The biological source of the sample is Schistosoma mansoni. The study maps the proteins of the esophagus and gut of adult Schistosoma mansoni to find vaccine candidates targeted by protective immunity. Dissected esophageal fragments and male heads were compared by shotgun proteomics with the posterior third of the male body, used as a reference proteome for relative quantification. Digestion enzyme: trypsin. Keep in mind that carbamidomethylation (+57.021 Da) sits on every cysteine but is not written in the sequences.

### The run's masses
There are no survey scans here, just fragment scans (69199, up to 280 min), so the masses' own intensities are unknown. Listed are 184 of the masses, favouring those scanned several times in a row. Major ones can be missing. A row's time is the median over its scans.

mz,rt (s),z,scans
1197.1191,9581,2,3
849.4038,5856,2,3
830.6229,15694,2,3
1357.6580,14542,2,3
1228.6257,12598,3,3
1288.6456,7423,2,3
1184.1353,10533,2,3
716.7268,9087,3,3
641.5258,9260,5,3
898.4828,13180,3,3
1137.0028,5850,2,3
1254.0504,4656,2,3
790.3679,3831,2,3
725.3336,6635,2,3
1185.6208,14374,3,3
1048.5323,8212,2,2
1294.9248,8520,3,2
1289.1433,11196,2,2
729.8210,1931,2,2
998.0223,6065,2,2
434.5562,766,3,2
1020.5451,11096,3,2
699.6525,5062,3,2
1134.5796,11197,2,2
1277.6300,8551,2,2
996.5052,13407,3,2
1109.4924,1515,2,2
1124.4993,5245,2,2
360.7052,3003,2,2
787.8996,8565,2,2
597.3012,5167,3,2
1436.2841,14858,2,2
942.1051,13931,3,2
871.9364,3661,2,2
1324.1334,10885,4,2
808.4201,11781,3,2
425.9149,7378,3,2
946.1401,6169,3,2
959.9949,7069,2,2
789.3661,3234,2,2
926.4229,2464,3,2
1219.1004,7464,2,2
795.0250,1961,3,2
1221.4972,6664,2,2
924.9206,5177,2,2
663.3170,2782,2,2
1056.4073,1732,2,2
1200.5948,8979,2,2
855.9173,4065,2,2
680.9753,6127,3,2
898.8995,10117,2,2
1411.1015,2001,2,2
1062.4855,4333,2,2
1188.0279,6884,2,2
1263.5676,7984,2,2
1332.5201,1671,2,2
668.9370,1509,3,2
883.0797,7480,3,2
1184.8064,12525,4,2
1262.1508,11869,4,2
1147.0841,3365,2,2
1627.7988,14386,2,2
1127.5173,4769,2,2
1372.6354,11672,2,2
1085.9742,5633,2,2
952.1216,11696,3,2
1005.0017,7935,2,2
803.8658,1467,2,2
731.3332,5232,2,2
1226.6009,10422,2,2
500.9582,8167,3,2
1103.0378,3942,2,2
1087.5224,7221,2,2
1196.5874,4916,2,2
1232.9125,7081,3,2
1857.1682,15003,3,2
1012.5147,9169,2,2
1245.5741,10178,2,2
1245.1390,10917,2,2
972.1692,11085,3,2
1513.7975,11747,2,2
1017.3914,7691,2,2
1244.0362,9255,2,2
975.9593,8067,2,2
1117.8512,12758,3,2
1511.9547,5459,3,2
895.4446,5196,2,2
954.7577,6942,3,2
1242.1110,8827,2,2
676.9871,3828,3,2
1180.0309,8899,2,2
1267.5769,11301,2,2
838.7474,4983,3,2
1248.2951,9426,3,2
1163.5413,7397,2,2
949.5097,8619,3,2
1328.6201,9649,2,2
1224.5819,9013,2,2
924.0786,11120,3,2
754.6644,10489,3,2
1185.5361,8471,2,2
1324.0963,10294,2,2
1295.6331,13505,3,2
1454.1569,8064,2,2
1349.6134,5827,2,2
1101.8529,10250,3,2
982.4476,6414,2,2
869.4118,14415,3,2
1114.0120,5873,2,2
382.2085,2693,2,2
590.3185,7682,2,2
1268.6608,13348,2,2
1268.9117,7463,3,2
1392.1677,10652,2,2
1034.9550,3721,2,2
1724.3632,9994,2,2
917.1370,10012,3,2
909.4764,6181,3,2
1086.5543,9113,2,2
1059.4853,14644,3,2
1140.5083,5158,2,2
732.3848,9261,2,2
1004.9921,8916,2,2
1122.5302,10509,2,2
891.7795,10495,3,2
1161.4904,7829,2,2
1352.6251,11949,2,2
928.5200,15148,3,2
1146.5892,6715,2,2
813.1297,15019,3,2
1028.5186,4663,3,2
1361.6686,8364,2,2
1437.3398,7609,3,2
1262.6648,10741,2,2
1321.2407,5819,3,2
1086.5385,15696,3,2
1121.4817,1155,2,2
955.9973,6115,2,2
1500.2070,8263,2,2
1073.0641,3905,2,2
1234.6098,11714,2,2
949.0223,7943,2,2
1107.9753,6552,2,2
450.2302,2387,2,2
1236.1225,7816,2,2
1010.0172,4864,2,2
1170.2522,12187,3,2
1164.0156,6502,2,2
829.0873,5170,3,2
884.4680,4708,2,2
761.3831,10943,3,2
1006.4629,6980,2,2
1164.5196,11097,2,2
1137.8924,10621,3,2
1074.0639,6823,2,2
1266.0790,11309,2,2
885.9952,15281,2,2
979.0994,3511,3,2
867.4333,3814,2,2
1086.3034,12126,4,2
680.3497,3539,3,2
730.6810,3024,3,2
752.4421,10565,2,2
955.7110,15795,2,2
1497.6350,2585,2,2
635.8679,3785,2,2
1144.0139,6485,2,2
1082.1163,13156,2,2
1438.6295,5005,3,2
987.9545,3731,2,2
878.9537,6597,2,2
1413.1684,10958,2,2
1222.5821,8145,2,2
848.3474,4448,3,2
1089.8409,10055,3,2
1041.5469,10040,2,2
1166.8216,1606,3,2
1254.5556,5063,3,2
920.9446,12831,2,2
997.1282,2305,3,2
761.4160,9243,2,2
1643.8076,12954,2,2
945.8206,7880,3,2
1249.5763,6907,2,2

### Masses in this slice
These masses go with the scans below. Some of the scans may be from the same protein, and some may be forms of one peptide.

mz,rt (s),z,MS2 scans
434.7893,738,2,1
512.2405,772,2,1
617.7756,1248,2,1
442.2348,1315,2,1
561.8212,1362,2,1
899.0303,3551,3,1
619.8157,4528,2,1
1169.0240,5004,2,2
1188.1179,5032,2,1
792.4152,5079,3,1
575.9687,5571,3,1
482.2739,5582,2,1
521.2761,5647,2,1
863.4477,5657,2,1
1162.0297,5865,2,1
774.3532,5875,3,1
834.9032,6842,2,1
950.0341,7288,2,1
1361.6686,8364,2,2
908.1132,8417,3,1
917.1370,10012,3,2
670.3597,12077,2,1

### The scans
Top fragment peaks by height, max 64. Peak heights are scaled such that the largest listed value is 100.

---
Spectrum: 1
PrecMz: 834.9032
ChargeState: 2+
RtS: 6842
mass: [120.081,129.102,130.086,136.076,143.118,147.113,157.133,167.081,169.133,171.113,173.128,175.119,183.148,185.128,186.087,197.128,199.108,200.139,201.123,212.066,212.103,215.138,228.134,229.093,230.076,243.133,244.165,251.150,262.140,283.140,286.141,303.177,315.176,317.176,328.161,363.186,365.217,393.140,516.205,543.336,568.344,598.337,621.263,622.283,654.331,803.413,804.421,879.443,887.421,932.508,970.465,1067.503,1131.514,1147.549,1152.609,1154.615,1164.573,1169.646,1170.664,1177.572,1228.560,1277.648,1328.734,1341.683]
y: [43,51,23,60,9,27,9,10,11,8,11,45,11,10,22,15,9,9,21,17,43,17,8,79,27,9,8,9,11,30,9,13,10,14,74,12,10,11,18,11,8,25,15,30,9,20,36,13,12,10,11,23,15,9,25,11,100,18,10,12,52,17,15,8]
Assigned peaks:
175.12	y1 +R
598.34	y4 +FYL
887.42	y7 +SSD
1131.51	y9 +PM(ox)
1228.56	y10 +P
229.09	b2 +NN
328.16	b3 +V
970.47	y8-CH4SO
1164.57	y10-CH4SO
1277.65	y11-CH4SO
212.07	b2-NH3
120.08	Imm-F
136.08	Imm-Y
Possible sequences:
1) NNVLPPM(ox)SSDFYLR (0.99)

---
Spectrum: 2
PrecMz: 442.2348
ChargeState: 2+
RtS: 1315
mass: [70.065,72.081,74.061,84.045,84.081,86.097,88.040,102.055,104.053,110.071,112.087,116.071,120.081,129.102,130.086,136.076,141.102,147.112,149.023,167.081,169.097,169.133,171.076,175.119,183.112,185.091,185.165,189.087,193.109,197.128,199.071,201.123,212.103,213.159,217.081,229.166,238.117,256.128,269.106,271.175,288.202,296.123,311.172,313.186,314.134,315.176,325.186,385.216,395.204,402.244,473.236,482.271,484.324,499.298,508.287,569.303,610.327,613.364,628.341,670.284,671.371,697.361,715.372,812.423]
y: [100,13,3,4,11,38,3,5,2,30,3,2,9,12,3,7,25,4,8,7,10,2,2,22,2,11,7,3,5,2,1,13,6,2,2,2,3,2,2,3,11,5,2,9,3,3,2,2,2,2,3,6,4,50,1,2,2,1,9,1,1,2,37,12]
Assigned peaks:
175.12	y1 +R
288.20	y2 +L
402.24	y3 +N
499.30	y4 +P
628.34	y5 +E
715.37	y6 +S
812.42	y7 +P
169.10	b2 +AP
256.13	b3 +S
271.18	y2-NH3
385.22	y3-NH3
482.27	y4-NH3
610.33	y5-H2O
697.36	y6-H2O
238.12	b3-H2O
141.10	a2
167.08	int. PS-H2O
185.09	int. PS
189.09	int. SE-CO
199.07	int. SE-H2O
212.10	int. PN
217.08	int. SE
296.12	int. PSE-H2O
314.13	int. PSE
325.19	int. PNL
70.07	Imm-P
84.05	Imm-E-H2O
86.10	Imm-L/I
102.06	Imm-E
112.09	Imm-R-NH3
Possible sequences:
1) APSEPNLR (0.99)

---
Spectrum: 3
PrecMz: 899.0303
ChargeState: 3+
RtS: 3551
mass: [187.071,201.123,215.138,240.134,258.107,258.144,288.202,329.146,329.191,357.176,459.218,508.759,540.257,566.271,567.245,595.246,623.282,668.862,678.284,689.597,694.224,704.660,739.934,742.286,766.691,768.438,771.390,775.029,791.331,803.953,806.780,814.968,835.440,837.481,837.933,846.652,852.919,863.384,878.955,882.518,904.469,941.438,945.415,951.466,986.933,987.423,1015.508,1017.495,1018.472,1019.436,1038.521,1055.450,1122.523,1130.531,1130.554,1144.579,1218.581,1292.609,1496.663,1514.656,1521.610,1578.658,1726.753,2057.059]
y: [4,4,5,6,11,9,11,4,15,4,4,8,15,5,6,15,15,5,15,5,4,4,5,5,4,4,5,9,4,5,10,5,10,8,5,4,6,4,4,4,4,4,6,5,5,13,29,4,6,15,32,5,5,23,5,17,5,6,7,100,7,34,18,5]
Assigned peaks: none
Possible sequences: no confident match

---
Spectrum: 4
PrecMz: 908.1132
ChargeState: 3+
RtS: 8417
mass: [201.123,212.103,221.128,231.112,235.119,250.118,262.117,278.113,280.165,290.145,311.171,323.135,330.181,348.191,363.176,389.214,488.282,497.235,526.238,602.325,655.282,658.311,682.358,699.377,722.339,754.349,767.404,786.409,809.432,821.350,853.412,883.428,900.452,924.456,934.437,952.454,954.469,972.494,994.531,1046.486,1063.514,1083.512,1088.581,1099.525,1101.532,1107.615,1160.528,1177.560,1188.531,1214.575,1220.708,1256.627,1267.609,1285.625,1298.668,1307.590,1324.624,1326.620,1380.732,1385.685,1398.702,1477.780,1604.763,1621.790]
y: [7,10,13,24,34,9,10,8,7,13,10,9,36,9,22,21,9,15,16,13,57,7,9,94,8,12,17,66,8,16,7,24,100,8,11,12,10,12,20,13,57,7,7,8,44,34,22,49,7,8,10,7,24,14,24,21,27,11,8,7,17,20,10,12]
Assigned peaks:
290.15	y2 +DR
389.21	y3 +V
488.28	y4 +V
602.33	y5 +N
699.38	y6 +P
786.41	y7 +S
900.45	y8 +N
1063.51	y9 +Y
1177.56	y10 +N
1324.62	y11 +F
1621.79	y14 +PSL
348.19	b3 +FTV
809.43	b7
972.49	b8 +Y
1101.53	b9 +E
1285.63	b11 +PS
1398.70	b12 +L
883.43	y8-NH3
1046.49	y9-NH3
1160.53	y10-NH3
1307.59	y11-NH3
1604.76	y14-NH3
231.11	b2-H2O
330.18	b3-H2O
1267.61	b11-H2O
221.13	a2
201.12	int. TV
212.10	int. PN
235.12	int. PH
250.12	int. NY-CO
262.12	int. FN
278.11	int. NY
311.17	int. PNV
363.18	int. PHQ
526.24	int. PHQY
655.28	int. PHQYE
Possible sequences:
1) FTVVPHQYEPSLFNYNSPNVVDR (0.99)

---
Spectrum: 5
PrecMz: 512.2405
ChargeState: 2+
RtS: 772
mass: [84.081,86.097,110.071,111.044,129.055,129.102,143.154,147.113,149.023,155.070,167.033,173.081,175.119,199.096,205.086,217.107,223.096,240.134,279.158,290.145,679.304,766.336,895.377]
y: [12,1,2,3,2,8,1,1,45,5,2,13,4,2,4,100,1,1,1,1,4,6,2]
Assigned peaks:
175.12	y1 +R
290.15	y2 +D
679.30	y5 +PYE
766.34	y6 +S
895.38	y7 +E
240.13	b2-H2O
84.08	Imm-K-NH3
Possible sequences:
1) KESPYEDR (0.90)

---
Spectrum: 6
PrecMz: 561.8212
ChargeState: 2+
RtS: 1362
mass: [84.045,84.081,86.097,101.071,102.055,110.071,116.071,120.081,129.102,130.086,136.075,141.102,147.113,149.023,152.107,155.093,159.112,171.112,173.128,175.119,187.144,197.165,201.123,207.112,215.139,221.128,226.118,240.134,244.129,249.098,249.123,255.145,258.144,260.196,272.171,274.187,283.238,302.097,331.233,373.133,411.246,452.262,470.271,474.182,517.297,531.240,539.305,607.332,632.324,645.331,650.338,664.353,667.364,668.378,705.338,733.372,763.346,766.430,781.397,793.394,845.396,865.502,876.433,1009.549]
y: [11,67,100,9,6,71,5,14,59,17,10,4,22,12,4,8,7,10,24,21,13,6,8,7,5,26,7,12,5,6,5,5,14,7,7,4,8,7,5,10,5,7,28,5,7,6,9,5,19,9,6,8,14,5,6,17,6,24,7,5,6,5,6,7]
Assigned peaks:
175.12	y1 +R
274.19	y2 +V
411.25	y3 +H
539.31	y4 +Q
667.36	y5 +Q
766.43	y6 +V
865.50	y7 +V
1009.55	y9 +GS
171.11	b2 +LG
258.14	b3 +S
650.34	y5-NH3
240.13	b3-H2O
226.12	int. GSV-H2O
244.13	int. GSV
84.05	Imm-Q-NH3
86.10	Imm-L/I
101.07	Imm-Q
110.07	Imm-H
Possible sequences:
1) LGSVVQQHVR (0.75)

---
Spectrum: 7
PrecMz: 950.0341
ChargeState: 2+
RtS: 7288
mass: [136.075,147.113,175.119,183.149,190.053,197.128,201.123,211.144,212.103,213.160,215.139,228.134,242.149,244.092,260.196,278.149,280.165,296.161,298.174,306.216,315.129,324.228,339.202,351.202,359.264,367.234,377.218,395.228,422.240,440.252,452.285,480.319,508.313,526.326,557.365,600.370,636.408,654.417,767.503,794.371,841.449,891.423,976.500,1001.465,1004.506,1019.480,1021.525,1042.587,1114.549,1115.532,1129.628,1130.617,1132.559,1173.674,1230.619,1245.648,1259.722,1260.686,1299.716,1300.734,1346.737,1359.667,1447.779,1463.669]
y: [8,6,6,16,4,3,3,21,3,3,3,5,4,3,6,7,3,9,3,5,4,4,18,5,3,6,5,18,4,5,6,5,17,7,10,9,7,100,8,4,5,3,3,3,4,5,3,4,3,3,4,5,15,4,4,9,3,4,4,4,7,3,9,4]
Assigned peaks:
147.11	y1 +K
260.20	y2 +I
359.26	y3 +V
557.37	y5 +PT
654.42	y6 +P
767.50	y7 +L
1346.74	y13
1447.78	y14 +T
211.14	b2 +IP
324.23	b3 +L
452.29	b4 +Q
841.45	b9
1004.51	b10 +Y
1132.56	b11 +Q
1245.65	b12 +L
636.41	y6-H2O
306.22	b3-H2O
1114.55	b11-H2O
1115.53	b11-NH3
183.15	a2
201.12	int. TV
213.16	int. VI
242.15	int. LQ
278.15	int. PPT-H2O
280.17	int. PTV-H2O
296.16	int. PPT
298.17	int. PTV
339.20	int. PLQ
395.23	int. PPTV
440.25	int. PLQT
508.31	int. PPTVI
136.08	Imm-Y
Possible sequences:
1) IPLQTSSGGYQLPPTVIK (0.99)

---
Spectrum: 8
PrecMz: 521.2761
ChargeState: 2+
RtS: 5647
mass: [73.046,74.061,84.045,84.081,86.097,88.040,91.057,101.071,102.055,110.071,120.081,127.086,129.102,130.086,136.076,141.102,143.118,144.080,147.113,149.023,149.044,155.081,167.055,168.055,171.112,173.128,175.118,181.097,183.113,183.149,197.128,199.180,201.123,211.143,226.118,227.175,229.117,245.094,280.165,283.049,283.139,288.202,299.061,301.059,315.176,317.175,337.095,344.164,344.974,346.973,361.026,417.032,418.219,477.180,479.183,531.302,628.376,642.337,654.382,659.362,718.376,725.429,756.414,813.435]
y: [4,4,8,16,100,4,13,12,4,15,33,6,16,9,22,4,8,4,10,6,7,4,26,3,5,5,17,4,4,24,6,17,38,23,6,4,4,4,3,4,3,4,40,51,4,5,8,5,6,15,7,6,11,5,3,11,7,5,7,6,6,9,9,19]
Assigned peaks:
175.12	y1 +R
418.22	y3 +GW
531.30	y4 +I
659.36	y5 +Q
756.41	y6 +P
813.44	y7 +G
229.12	b2 +DI
642.34	y5-NH3
88.04	a1
201.12	a2
283.14	int. GPQ
84.05	Imm-Q-NH3
86.10	Imm-L/I
101.07	Imm-Q
Possible sequences:
1) DIGPQIGWR (0.99)

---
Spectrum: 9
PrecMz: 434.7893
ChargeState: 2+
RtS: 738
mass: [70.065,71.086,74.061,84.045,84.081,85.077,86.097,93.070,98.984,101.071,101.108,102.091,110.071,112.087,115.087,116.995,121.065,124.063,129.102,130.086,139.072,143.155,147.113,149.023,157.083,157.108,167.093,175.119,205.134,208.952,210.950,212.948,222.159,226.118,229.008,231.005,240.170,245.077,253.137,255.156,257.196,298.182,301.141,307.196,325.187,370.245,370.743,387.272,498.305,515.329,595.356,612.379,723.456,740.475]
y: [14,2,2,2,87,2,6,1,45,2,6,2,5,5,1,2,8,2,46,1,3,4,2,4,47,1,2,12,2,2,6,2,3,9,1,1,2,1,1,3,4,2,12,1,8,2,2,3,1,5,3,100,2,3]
Assigned peaks:
175.12	y1 +R
387.27	y3 +VI
515.33	y4 +Q
612.38	y5 +P
740.48	y6 +K
370.74	y6++
257.20	b2 +KK
157.11	y1-H2O
370.25	y3-NH3
498.31	y4-NH3
595.36	y5-NH3
298.18	y5-NH3++
723.46	y6-NH3
240.17	b2-NH3
101.11	a1
325.19	int. PQV
70.07	Imm-P
84.05	Imm-Q-NH3
84.08	Imm-K-NH3
86.10	Imm-L/I
101.07	Imm-Q
112.09	Imm-R-NH3
Possible sequences:
1) KKPQVIR (0.99)

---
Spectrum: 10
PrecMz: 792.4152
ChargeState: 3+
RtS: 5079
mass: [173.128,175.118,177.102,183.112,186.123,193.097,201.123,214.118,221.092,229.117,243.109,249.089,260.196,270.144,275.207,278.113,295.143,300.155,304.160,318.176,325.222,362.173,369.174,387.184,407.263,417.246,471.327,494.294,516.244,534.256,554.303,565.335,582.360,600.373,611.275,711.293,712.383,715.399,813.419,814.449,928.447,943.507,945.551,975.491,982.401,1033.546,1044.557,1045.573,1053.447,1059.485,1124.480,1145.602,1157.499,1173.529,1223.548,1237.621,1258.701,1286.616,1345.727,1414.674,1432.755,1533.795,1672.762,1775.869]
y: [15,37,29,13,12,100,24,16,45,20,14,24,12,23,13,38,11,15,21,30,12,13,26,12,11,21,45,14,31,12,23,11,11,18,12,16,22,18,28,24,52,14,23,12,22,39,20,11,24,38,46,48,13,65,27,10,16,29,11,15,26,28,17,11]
Assigned peaks:
275.21	y2 +KK
471.33	y4 +PV
600.37	y5 +E
715.40	y6 +D
943.51	y8 +EV
1044.56	y9 +T
1145.60	y10 +T
1258.70	y11 +L
1345.73	y12 +S
1533.80	y14 +TS
201.12	b2 +IS
1775.87	b17
582.36	y5-H2O
183.11	b2-H2O
270.14	b3-H2O
173.13	a2
325.22	int. PVK
Possible sequences:
1) ISSVNVNQTSSLTTEVDEPVKK (0.99)

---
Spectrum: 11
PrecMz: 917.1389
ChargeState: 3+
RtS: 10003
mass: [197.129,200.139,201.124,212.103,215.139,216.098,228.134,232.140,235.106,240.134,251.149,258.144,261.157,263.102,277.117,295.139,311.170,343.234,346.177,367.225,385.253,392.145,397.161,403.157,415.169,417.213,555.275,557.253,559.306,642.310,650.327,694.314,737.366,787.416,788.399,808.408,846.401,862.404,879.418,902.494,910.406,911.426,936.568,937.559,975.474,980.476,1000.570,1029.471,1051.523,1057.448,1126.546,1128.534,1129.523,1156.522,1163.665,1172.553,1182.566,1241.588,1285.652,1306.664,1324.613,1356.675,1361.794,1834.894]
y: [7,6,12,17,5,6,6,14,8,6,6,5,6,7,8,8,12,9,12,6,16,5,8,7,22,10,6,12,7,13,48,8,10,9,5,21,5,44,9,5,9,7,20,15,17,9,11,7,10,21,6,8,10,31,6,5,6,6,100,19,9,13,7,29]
Assigned peaks:
385.25	y3 +PLR
1000.57	y9
557.25	b4
694.31	b5 +H
1057.45	b8 +SEF
1156.52	b9 +V
1324.61	b11 +PA
1126.55	b20++
1361.79	y13-CH4SO
1128.53	a9
Possible sequences:
1) (ac)-MFVHHSEFVPAPNTIGNM(ox)ALLPLR (0.90)

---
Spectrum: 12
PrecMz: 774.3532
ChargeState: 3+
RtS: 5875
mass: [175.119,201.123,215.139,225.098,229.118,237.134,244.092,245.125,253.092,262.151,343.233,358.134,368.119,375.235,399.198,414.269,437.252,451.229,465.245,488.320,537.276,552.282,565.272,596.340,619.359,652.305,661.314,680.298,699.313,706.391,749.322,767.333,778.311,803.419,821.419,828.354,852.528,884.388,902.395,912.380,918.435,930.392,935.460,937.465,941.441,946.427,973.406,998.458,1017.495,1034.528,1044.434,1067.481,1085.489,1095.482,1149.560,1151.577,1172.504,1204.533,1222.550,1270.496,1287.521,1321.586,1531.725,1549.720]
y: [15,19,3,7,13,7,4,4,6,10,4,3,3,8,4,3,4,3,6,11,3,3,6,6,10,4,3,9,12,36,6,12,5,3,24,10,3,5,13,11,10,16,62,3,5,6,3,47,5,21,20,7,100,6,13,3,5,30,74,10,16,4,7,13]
Assigned peaks:
175.12	y1 +R
262.15	y2 +S
375.24	y3 +I
488.32	y4 +L
619.36	y5 +M
706.39	y6 +S
821.42	y7 +D
935.46	y8 +N
1034.53	y9 +V
1149.56	y10 +D
565.27	b6
680.30	b7 +D
767.33	b8 +S
930.39	b9 +Y
1044.43	b10 +N
1172.50	b11 +Q
1287.52	b12 +D
245.13	y2-NH3
918.44	y8-NH3
1017.50	y9-NH3
749.32	b8-H2O
912.38	b9-H2O
1270.50	b12-NH3
537.28	a6
652.31	a7
902.40	a9
201.12	int. IS
225.10	int. DH-CO
229.12	int. LD
244.09	int. QD
253.09	int. DH
358.13	int. NQD
368.12	int. DHD
Possible sequences:
1) AGALDHDSYNQDVNDSMLISR (0.99)

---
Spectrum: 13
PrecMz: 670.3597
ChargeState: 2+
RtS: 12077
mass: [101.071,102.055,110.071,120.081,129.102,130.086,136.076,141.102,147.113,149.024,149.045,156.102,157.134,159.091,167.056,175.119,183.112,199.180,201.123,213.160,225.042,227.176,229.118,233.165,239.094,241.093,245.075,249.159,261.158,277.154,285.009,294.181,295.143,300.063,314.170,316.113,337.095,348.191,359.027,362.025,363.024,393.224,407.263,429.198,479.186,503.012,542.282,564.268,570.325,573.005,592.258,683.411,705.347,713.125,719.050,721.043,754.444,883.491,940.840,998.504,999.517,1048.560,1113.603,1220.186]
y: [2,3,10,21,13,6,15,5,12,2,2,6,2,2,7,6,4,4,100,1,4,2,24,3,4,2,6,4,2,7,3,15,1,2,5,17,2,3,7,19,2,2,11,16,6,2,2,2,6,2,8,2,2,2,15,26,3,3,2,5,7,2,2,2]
Assigned peaks:
147.11	y1 +K
294.18	y2 +F
407.26	y3 +L
570.33	y4 +Y
683.41	y5 +L
754.44	y6 +A
883.49	y7 +E
229.12	b2 +DI
129.10	y1-H2O
130.09	y1-NH3
277.15	y2-NH3
201.12	a2
199.18	int. II-CO
227.18	int. II
233.17	int. LF-CO
245.08	int. DE
261.16	int. LF
314.17	int. EAL
316.11	int. DEA
348.19	int. ALY
429.20	int. IDEA
102.06	Imm-E
120.08	Imm-F
136.08	Imm-Y
Possible sequences:
1) DIIDEALYLFK (0.99)

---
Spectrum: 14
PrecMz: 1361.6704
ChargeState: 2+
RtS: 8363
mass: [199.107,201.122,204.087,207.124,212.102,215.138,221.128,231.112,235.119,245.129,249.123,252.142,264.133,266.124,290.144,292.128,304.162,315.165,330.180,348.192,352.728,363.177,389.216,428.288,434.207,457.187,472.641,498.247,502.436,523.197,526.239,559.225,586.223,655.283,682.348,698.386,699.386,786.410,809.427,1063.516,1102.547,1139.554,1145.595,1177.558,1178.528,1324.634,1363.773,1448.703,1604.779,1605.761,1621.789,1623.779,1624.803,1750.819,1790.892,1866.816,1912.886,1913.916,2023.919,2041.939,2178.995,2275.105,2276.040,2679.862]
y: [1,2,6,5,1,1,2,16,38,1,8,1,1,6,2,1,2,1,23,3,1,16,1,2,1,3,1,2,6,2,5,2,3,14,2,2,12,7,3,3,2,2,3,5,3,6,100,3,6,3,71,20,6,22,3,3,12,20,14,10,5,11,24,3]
Same neutral mass as scan 4, in a different charge state. Recurring here: that scan's y2, y3, y6, y7, y9, y10, y11 and y14.
Assigned peaks:
290.14	y2 +DR
389.22	y3 +V
699.39	y6 +PNV
786.41	y7 +S
1063.52	y9 +YN
1177.56	y10 +N
1324.63	y11 +F
1621.79	y14 +PSL
1750.82	y15 +E
1913.92	y16 +Y
2041.94	y17 +Q
2179.00	y18 +H
2276.04	y19 +P
249.12	b2 +FT
348.19	b3 +V
809.43	b7
2023.92	b17
682.35	y6-NH3
1604.78	y14-NH3
231.11	b2-H2O
330.18	b3-H2O
221.13	a2
201.12	int. TV
207.12	int. PH-CO
212.10	int. PN
235.12	int. PH
264.13	int. QY-CO
266.12	int. HQ
292.13	int. QY
363.18	int. PHQ
526.24	int. PHQY
655.28	int. PHQYE
Possible sequences:
1) FTVVPHQYEPSLFNYNSPNVVDR (0.99)

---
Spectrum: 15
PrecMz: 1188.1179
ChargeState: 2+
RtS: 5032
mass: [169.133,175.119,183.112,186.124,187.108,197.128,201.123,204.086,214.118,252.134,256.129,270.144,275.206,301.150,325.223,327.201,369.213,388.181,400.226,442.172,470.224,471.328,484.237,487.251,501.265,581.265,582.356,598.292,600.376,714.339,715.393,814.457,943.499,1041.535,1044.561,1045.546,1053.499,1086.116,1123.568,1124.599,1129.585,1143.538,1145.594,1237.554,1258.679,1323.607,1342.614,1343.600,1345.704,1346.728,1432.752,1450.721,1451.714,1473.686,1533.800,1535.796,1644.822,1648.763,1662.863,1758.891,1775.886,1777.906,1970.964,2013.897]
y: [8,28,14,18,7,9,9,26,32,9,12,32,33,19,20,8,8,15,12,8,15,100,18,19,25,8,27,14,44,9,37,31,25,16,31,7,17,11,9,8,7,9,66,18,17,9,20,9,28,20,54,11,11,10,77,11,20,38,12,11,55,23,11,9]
Same neutral mass as scan 10, in a different charge state. Recurring here: scan 10's y4, y5, y6, y9, y10, y11, y12 and y14.
Assigned peaks:
275.21	y2 +KK
471.33	y4 +PV
600.38	y5 +E
715.39	y6 +D
814.46	y7 +V
1044.56	y9 +TE
1145.59	y10 +T
1258.68	y11 +L
1345.70	y12 +S
1533.80	y14 +TS
201.12	b2 +IS
501.27	b5 +SVN
943.50	b9
1432.75	b14
1775.89	b17 +EVD
582.36	y5-H2O
1644.82	y15-NH3
1758.89	y16-NH3
1970.96	y18-H2O
183.11	b2-H2O
270.14	b3-H2O
369.21	b4-H2O
484.24	b5-NH3
169.13	int. PV-CO
186.12	int. VN-CO
187.11	int. SV
197.13	int. PV
214.12	int. VN
301.15	int. SVN
325.22	int. PVK
388.18	int. SSVN
Possible sequences:
1) ISSVNVNQTSSLTTEVDEPVKK (0.99)

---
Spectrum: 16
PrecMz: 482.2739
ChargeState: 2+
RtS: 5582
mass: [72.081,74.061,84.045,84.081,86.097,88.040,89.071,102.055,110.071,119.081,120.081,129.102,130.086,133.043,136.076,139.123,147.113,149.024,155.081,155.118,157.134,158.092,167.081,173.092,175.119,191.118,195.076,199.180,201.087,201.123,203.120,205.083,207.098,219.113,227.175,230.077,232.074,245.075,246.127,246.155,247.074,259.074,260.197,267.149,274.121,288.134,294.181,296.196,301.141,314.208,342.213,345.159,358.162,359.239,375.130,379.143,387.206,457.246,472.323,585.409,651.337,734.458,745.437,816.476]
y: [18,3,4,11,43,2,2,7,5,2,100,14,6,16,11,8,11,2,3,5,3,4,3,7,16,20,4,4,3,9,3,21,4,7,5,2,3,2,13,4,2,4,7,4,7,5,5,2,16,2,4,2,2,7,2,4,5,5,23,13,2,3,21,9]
Assigned peaks:
175.12	y1 +R
246.16	y2 +A
359.24	y3 +L
472.32	y4 +L
585.41	y5 +I
745.44	y6 +C
816.48	y7 +A
219.11	b2 +FA
379.14	b3 +C
158.09	y1-NH3
342.21	y3-NH3
191.12	a2
199.18	int. IL-CO
227.18	int. IL
232.07	int. AC
246.13	int. CI-CO
274.12	int. CI
345.16	int. ACI
387.21	int. CIL
86.10	Imm-L/I
120.08	Imm-F
133.04	Imm-C(cam)
Possible sequences:
1) FACILLAR (0.99)

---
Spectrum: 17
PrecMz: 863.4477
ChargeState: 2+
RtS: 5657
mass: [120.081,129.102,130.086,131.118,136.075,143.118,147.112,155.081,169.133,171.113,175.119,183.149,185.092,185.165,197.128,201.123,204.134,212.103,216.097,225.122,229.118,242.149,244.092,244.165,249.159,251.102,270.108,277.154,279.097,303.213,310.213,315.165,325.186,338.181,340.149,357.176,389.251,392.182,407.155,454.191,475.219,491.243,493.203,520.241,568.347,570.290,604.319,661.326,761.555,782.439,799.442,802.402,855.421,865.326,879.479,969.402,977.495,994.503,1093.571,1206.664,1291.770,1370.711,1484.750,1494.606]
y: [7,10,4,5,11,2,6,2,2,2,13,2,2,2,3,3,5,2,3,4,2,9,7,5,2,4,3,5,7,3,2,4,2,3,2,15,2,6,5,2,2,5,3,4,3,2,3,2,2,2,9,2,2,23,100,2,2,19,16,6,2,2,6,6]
Assigned peaks:
175.12	y1 +R
389.25	y3 +LT
879.48	y8
994.50	y9 +D
1093.57	y10 +V
1206.66	y11 +L
1484.75	y13 +DY
242.15	b2 +LQ
357.18	b3 +D
520.24	b4 +Y
225.12	b2-NH3
340.15	b3-NH3
212.10	int. PN
216.10	int. QD-CO
244.09	int. QD
249.16	int. YL-CO
251.10	int. DY-CO
277.15	int. YL
279.10	int. DY
392.18	int. DYL
407.16	int. QDY
604.32	int. PNAAHL
136.08	Imm-Y
Possible sequences:
1) LQDYLVDPNAAHLTR (0.99)

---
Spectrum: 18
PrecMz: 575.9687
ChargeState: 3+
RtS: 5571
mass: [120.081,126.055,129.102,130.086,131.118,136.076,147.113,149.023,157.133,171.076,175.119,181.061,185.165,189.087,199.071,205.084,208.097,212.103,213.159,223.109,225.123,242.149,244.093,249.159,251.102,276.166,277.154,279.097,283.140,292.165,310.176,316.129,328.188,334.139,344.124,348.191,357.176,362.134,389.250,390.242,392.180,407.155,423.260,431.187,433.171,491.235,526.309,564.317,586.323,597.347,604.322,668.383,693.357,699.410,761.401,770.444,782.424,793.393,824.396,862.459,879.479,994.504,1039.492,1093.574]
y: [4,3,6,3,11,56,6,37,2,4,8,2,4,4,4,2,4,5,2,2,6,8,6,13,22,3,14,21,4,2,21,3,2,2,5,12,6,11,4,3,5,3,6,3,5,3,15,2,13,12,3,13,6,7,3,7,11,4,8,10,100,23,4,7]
Same neutral mass as scan 17, in a different charge state. The peaks in common include that scan's b2, b3, y1, y3, y8, y9 and y10.
Assigned peaks:
175.12	y1 +R
276.17	y2 +T
389.25	y3 +L
526.31	y4 +H
597.35	y5 +A
668.38	y6 +A
782.42	y7 +N
879.48	y8 +P
994.50	y9 +D
1093.57	y10 +V
242.15	b2 +LQ
357.18	b3 +D
862.46	y8-NH3
225.12	b2-NH3
185.17	int. LV-CO
212.10	int. PN
213.16	int. LV
244.09	int. QD
249.16	int. YL-CO
251.10	int. DY-CO
277.15	int. YL
279.10	int. DY
283.14	int. PNA
328.19	int. LVD
392.18	int. DYL
407.16	int. QDY
491.24	int. PNAAH
604.32	int. PNAAHL
136.08	Imm-Y
Possible sequences:
1) LQDYLVDPNAAHLTR (0.99)

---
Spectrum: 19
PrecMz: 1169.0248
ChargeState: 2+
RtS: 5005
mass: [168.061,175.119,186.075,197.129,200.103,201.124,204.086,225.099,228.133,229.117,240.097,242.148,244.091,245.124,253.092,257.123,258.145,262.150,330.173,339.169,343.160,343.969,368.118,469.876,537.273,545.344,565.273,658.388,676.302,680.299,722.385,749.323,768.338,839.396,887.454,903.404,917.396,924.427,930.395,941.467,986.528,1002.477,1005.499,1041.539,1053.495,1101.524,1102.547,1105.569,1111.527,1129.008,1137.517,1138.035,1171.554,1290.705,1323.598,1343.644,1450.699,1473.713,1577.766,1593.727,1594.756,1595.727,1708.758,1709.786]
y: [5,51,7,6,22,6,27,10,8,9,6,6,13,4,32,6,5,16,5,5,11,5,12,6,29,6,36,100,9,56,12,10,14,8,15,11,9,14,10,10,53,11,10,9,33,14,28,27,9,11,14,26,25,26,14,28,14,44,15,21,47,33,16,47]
Compared with scan 12, this peptide measures about 16.00 Da heavier. Recurring here: scan 12's b6, b7, b9, y1 and y2. Moved by the same mass: scan 12's y6 to 722.39.
Assigned peaks:
175.12	y1 +R
262.15	y2 +S
722.39	y6
200.10	b3 +AGA
565.27	b6 +LDH
680.30	b7 +D
930.40	b9 +SY
245.12	y2-NH3
658.39	y6-CH4SO
887.45	y8-CH4SO
986.53	y9-CH4SO
1343.64	y12-CH4SO
749.32	b8-H2O
537.27	a6
Possible sequences:
1) AGALDHDSYNQDVNDSM(ox)LISR (0.90)

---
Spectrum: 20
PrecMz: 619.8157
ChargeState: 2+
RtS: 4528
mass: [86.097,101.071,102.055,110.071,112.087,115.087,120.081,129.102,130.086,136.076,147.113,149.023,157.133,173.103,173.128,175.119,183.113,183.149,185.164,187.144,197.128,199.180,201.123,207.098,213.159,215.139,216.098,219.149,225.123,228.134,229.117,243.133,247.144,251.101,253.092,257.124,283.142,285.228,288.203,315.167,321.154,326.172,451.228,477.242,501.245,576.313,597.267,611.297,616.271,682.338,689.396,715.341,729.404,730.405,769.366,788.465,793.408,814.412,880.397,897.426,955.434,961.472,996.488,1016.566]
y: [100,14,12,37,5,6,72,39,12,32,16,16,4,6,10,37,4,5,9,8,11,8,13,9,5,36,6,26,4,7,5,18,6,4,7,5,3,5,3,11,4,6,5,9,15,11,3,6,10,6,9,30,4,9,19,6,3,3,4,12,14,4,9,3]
Assigned peaks:
175.12	y1 +R
611.30	y5
682.34	y6 +A
769.37	y7 +S
897.43	y8 +Q
996.49	y9 +V
243.13	b2 +EI
880.40	y8-NH3
225.12	b2-H2O
814.41	b8-H2O
102.06	a1
215.14	a2
185.16	int. IV-CO
213.16	int. IV
216.10	int. QS
228.13	int. VQ
315.17	int. VQS
86.10	Imm-L/I
101.07	Imm-Q
112.09	Imm-R-NH3
120.08	Imm-F
Possible sequences:
1) EIVQSAGFTMR (0.99)

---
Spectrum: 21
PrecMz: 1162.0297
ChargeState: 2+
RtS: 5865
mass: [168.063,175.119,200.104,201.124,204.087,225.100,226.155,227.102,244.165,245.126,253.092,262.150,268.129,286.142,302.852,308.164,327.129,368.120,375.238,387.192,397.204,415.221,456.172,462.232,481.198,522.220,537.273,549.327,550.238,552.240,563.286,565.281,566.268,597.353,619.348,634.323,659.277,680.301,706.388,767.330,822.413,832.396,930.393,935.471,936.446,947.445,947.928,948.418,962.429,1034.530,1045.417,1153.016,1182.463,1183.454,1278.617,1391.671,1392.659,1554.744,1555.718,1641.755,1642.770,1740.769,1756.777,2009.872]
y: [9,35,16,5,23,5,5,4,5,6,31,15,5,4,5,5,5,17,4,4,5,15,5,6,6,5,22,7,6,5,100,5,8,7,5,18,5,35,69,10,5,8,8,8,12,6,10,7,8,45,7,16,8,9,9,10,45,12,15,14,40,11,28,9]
Assigned peaks:
175.12	y1 +R
262.15	y2 +S
375.24	y3 +I
619.35	y5 +ML
706.39	y6 +S
935.47	y8 +ND
1034.53	y9 +V
1391.67	y12 +NQD
1554.74	y13 +Y
1641.76	y14 +S
1756.78	y15 +D
200.10	b3 +AGA
565.28	b6 +LDH
680.30	b7 +D
767.33	b8 +S
930.39	b9 +Y
245.13	y2-NH3
566.27	y10-H2O++
368.12	int. DHD
1642.77	y14 iso1
Possible sequences:
1) AGALDHDSYNQDVNDSMLISR at M+2 (0.99)

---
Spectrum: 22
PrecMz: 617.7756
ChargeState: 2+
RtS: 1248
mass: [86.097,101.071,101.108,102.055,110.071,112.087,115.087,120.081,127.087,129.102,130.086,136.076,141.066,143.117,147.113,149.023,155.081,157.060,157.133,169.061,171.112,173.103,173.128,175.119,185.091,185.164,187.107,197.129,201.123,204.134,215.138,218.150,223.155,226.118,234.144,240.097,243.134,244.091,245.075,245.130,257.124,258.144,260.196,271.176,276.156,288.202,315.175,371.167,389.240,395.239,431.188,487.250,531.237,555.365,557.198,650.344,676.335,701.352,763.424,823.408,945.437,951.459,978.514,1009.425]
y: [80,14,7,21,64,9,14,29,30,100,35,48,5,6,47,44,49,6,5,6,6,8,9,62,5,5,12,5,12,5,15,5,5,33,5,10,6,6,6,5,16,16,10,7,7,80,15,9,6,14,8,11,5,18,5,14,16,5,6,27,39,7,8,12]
Assigned peaks:
147.11	y1 +K
276.16	y2 +E
389.24	y3 +L
1009.43	y8
155.08	b2 +GP
226.12	b3 +A
129.10	y1-H2O
130.09	y1-NH3
258.14	y2-H2O
945.44	y8-CH4SO
127.09	a2
86.10	Imm-L/I
101.11	Imm-K
102.06	Imm-E
Possible sequences:
1) GPAPM(ox)NM(ox)DLEK (0.99)

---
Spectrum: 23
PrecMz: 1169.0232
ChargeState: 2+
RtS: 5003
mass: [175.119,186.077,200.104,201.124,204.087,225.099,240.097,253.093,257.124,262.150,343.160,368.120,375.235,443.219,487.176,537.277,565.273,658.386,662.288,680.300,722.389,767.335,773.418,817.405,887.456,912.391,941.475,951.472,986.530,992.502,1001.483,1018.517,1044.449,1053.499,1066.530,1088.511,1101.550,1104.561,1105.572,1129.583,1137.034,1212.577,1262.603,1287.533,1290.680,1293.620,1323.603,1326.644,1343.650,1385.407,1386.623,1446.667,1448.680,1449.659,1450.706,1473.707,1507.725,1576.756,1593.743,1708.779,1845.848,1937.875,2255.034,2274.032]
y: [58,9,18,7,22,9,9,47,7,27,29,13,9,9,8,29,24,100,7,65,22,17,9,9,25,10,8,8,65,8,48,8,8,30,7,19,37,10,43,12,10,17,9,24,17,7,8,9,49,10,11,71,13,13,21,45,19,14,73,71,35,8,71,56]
Same precursor as scan 19 and at about the same time. Shared peaks include that scan's b3, b6, b7, y1, y2 and y6.
Assigned peaks:
175.12	y1 +R
262.15	y2 +S
375.24	y3 +I
722.39	y6 +SM(ox)L
951.47	y8 +ND
1293.62	y11 +QDV
200.10	b3 +AGA
565.27	b6 +LDH
680.30	b7 +D
767.34	b8 +S
1044.45	b10 +YN
1287.53	b12 +QD
658.39	y6-CH4SO
773.42	y7-CH4SO
887.46	y8-CH4SO
986.53	y9-CH4SO
1101.55	y10-CH4SO
1708.78	y15-CH4SO
1845.85	y16-CH4SO
662.29	b7-H2O
912.39	b9-H2O
537.28	a6
1137.03	parent-CH4SO++
Possible sequences:
1) AGALDHDSYNQDVNDSM(ox)LISR (0.99)

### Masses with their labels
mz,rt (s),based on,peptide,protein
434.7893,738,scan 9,KKPQVIR,very-long-chain enoyl-CoA reductase (G4LY75)
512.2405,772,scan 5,KESPYEDR,Epidermal growth factor receptor kinase substrate eps8-related protein (A0A5K4ED01)
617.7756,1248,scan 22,GPAPM(ox)NM(ox)DLEK,Actin-related protein 2/3 complex subunit 3 (G4VSI1)
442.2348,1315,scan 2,APSEPNLR,Epidermal growth factor receptor kinase substrate eps8-related protein (A0A5K4ED01)
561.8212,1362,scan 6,LGSVVQQHVR (uncertain),-
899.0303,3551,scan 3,unknown,-
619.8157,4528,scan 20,EIVQSAGFTMR,Putative translation initiation inhibitor (G4VND5)
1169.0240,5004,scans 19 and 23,AGALDHDSYNQDVNDSM(ox)LISR,Epidermal growth factor receptor kinase substrate eps8-related protein (A0A5K4ED01)
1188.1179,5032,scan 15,ISSVNVNQTSSLTTEVDEPVKK,Epidermal growth factor receptor kinase substrate eps8-related protein (A0A5K4ED01)
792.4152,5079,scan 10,ISSVNVNQTSSLTTEVDEPVKK,Epidermal growth factor receptor kinase substrate eps8-related protein (A0A5K4ED01)
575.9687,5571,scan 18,LQDYLVDPNAAHLTR,Epidermal growth factor receptor kinase substrate eps8-related protein (A0A5K4ED01)
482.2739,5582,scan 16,FACILLAR,Epidermal growth factor receptor kinase substrate eps8-related protein (A0A5K4ED01)
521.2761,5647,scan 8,DIGPQIGWR,very-long-chain enoyl-CoA reductase (G4LY75)
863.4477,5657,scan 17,LQDYLVDPNAAHLTR,Epidermal growth factor receptor kinase substrate eps8-related protein (A0A5K4ED01)
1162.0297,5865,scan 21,AGALDHDSYNQDVNDSMLISR at M+2,Epidermal growth factor receptor kinase substrate eps8-related protein (A0A5K4ED01)
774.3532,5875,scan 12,AGALDHDSYNQDVNDSMLISR,Epidermal growth factor receptor kinase substrate eps8-related protein (A0A5K4ED01)
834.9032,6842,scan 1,NNVLPPM(ox)SSDFYLR,very-long-chain enoyl-CoA reductase (G4LY75)
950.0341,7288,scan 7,IPLQTSSGGYQLPPTVIK,Epidermal growth factor receptor kinase substrate eps8-related protein (A0A5K4ED01)
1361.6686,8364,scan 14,FTVVPHQYEPSLFNYNSPNVVDR,Epidermal growth factor receptor kinase substrate eps8-related protein (A0A5K4ED01)
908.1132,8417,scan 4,FTVVPHQYEPSLFNYNSPNVVDR,Epidermal growth factor receptor kinase substrate eps8-related protein (A0A5K4ED01)
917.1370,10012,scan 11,(ac)-MFVHHSEFVPAPNTIGNM(ox)ALLPLR,Actin-related protein 2/3 complex subunit 3 (G4VSI1)
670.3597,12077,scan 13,DIIDEALYLFK,Actin-related protein 2/3 complex subunit 3 (G4VSI1)

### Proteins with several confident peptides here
- Scans 1, 8 and 9: 3 peptides of very-long-chain enoyl-CoA reductase (G4LY75). These scans cover residues 38-44, 80-88 and 115-128 of its 310 residues.
- Scans 2, 4, 5, 7, 10, 12, 14, 15, 16, 17, 18, 19, 21 and 23: 8 peptides of Epidermal growth factor receptor kinase substrate eps8-related protein (A0A5K4ED01). These scans cover residues 142-188, 249-270, 281-303, 367-374 and 384-406 of its 490 residues.
- Scans 11, 13 and 22: 3 peptides of Actin-related protein 2/3 complex subunit 3 (G4VSI1). These scans cover residues 1-24 and 29-50 of its 181 residues.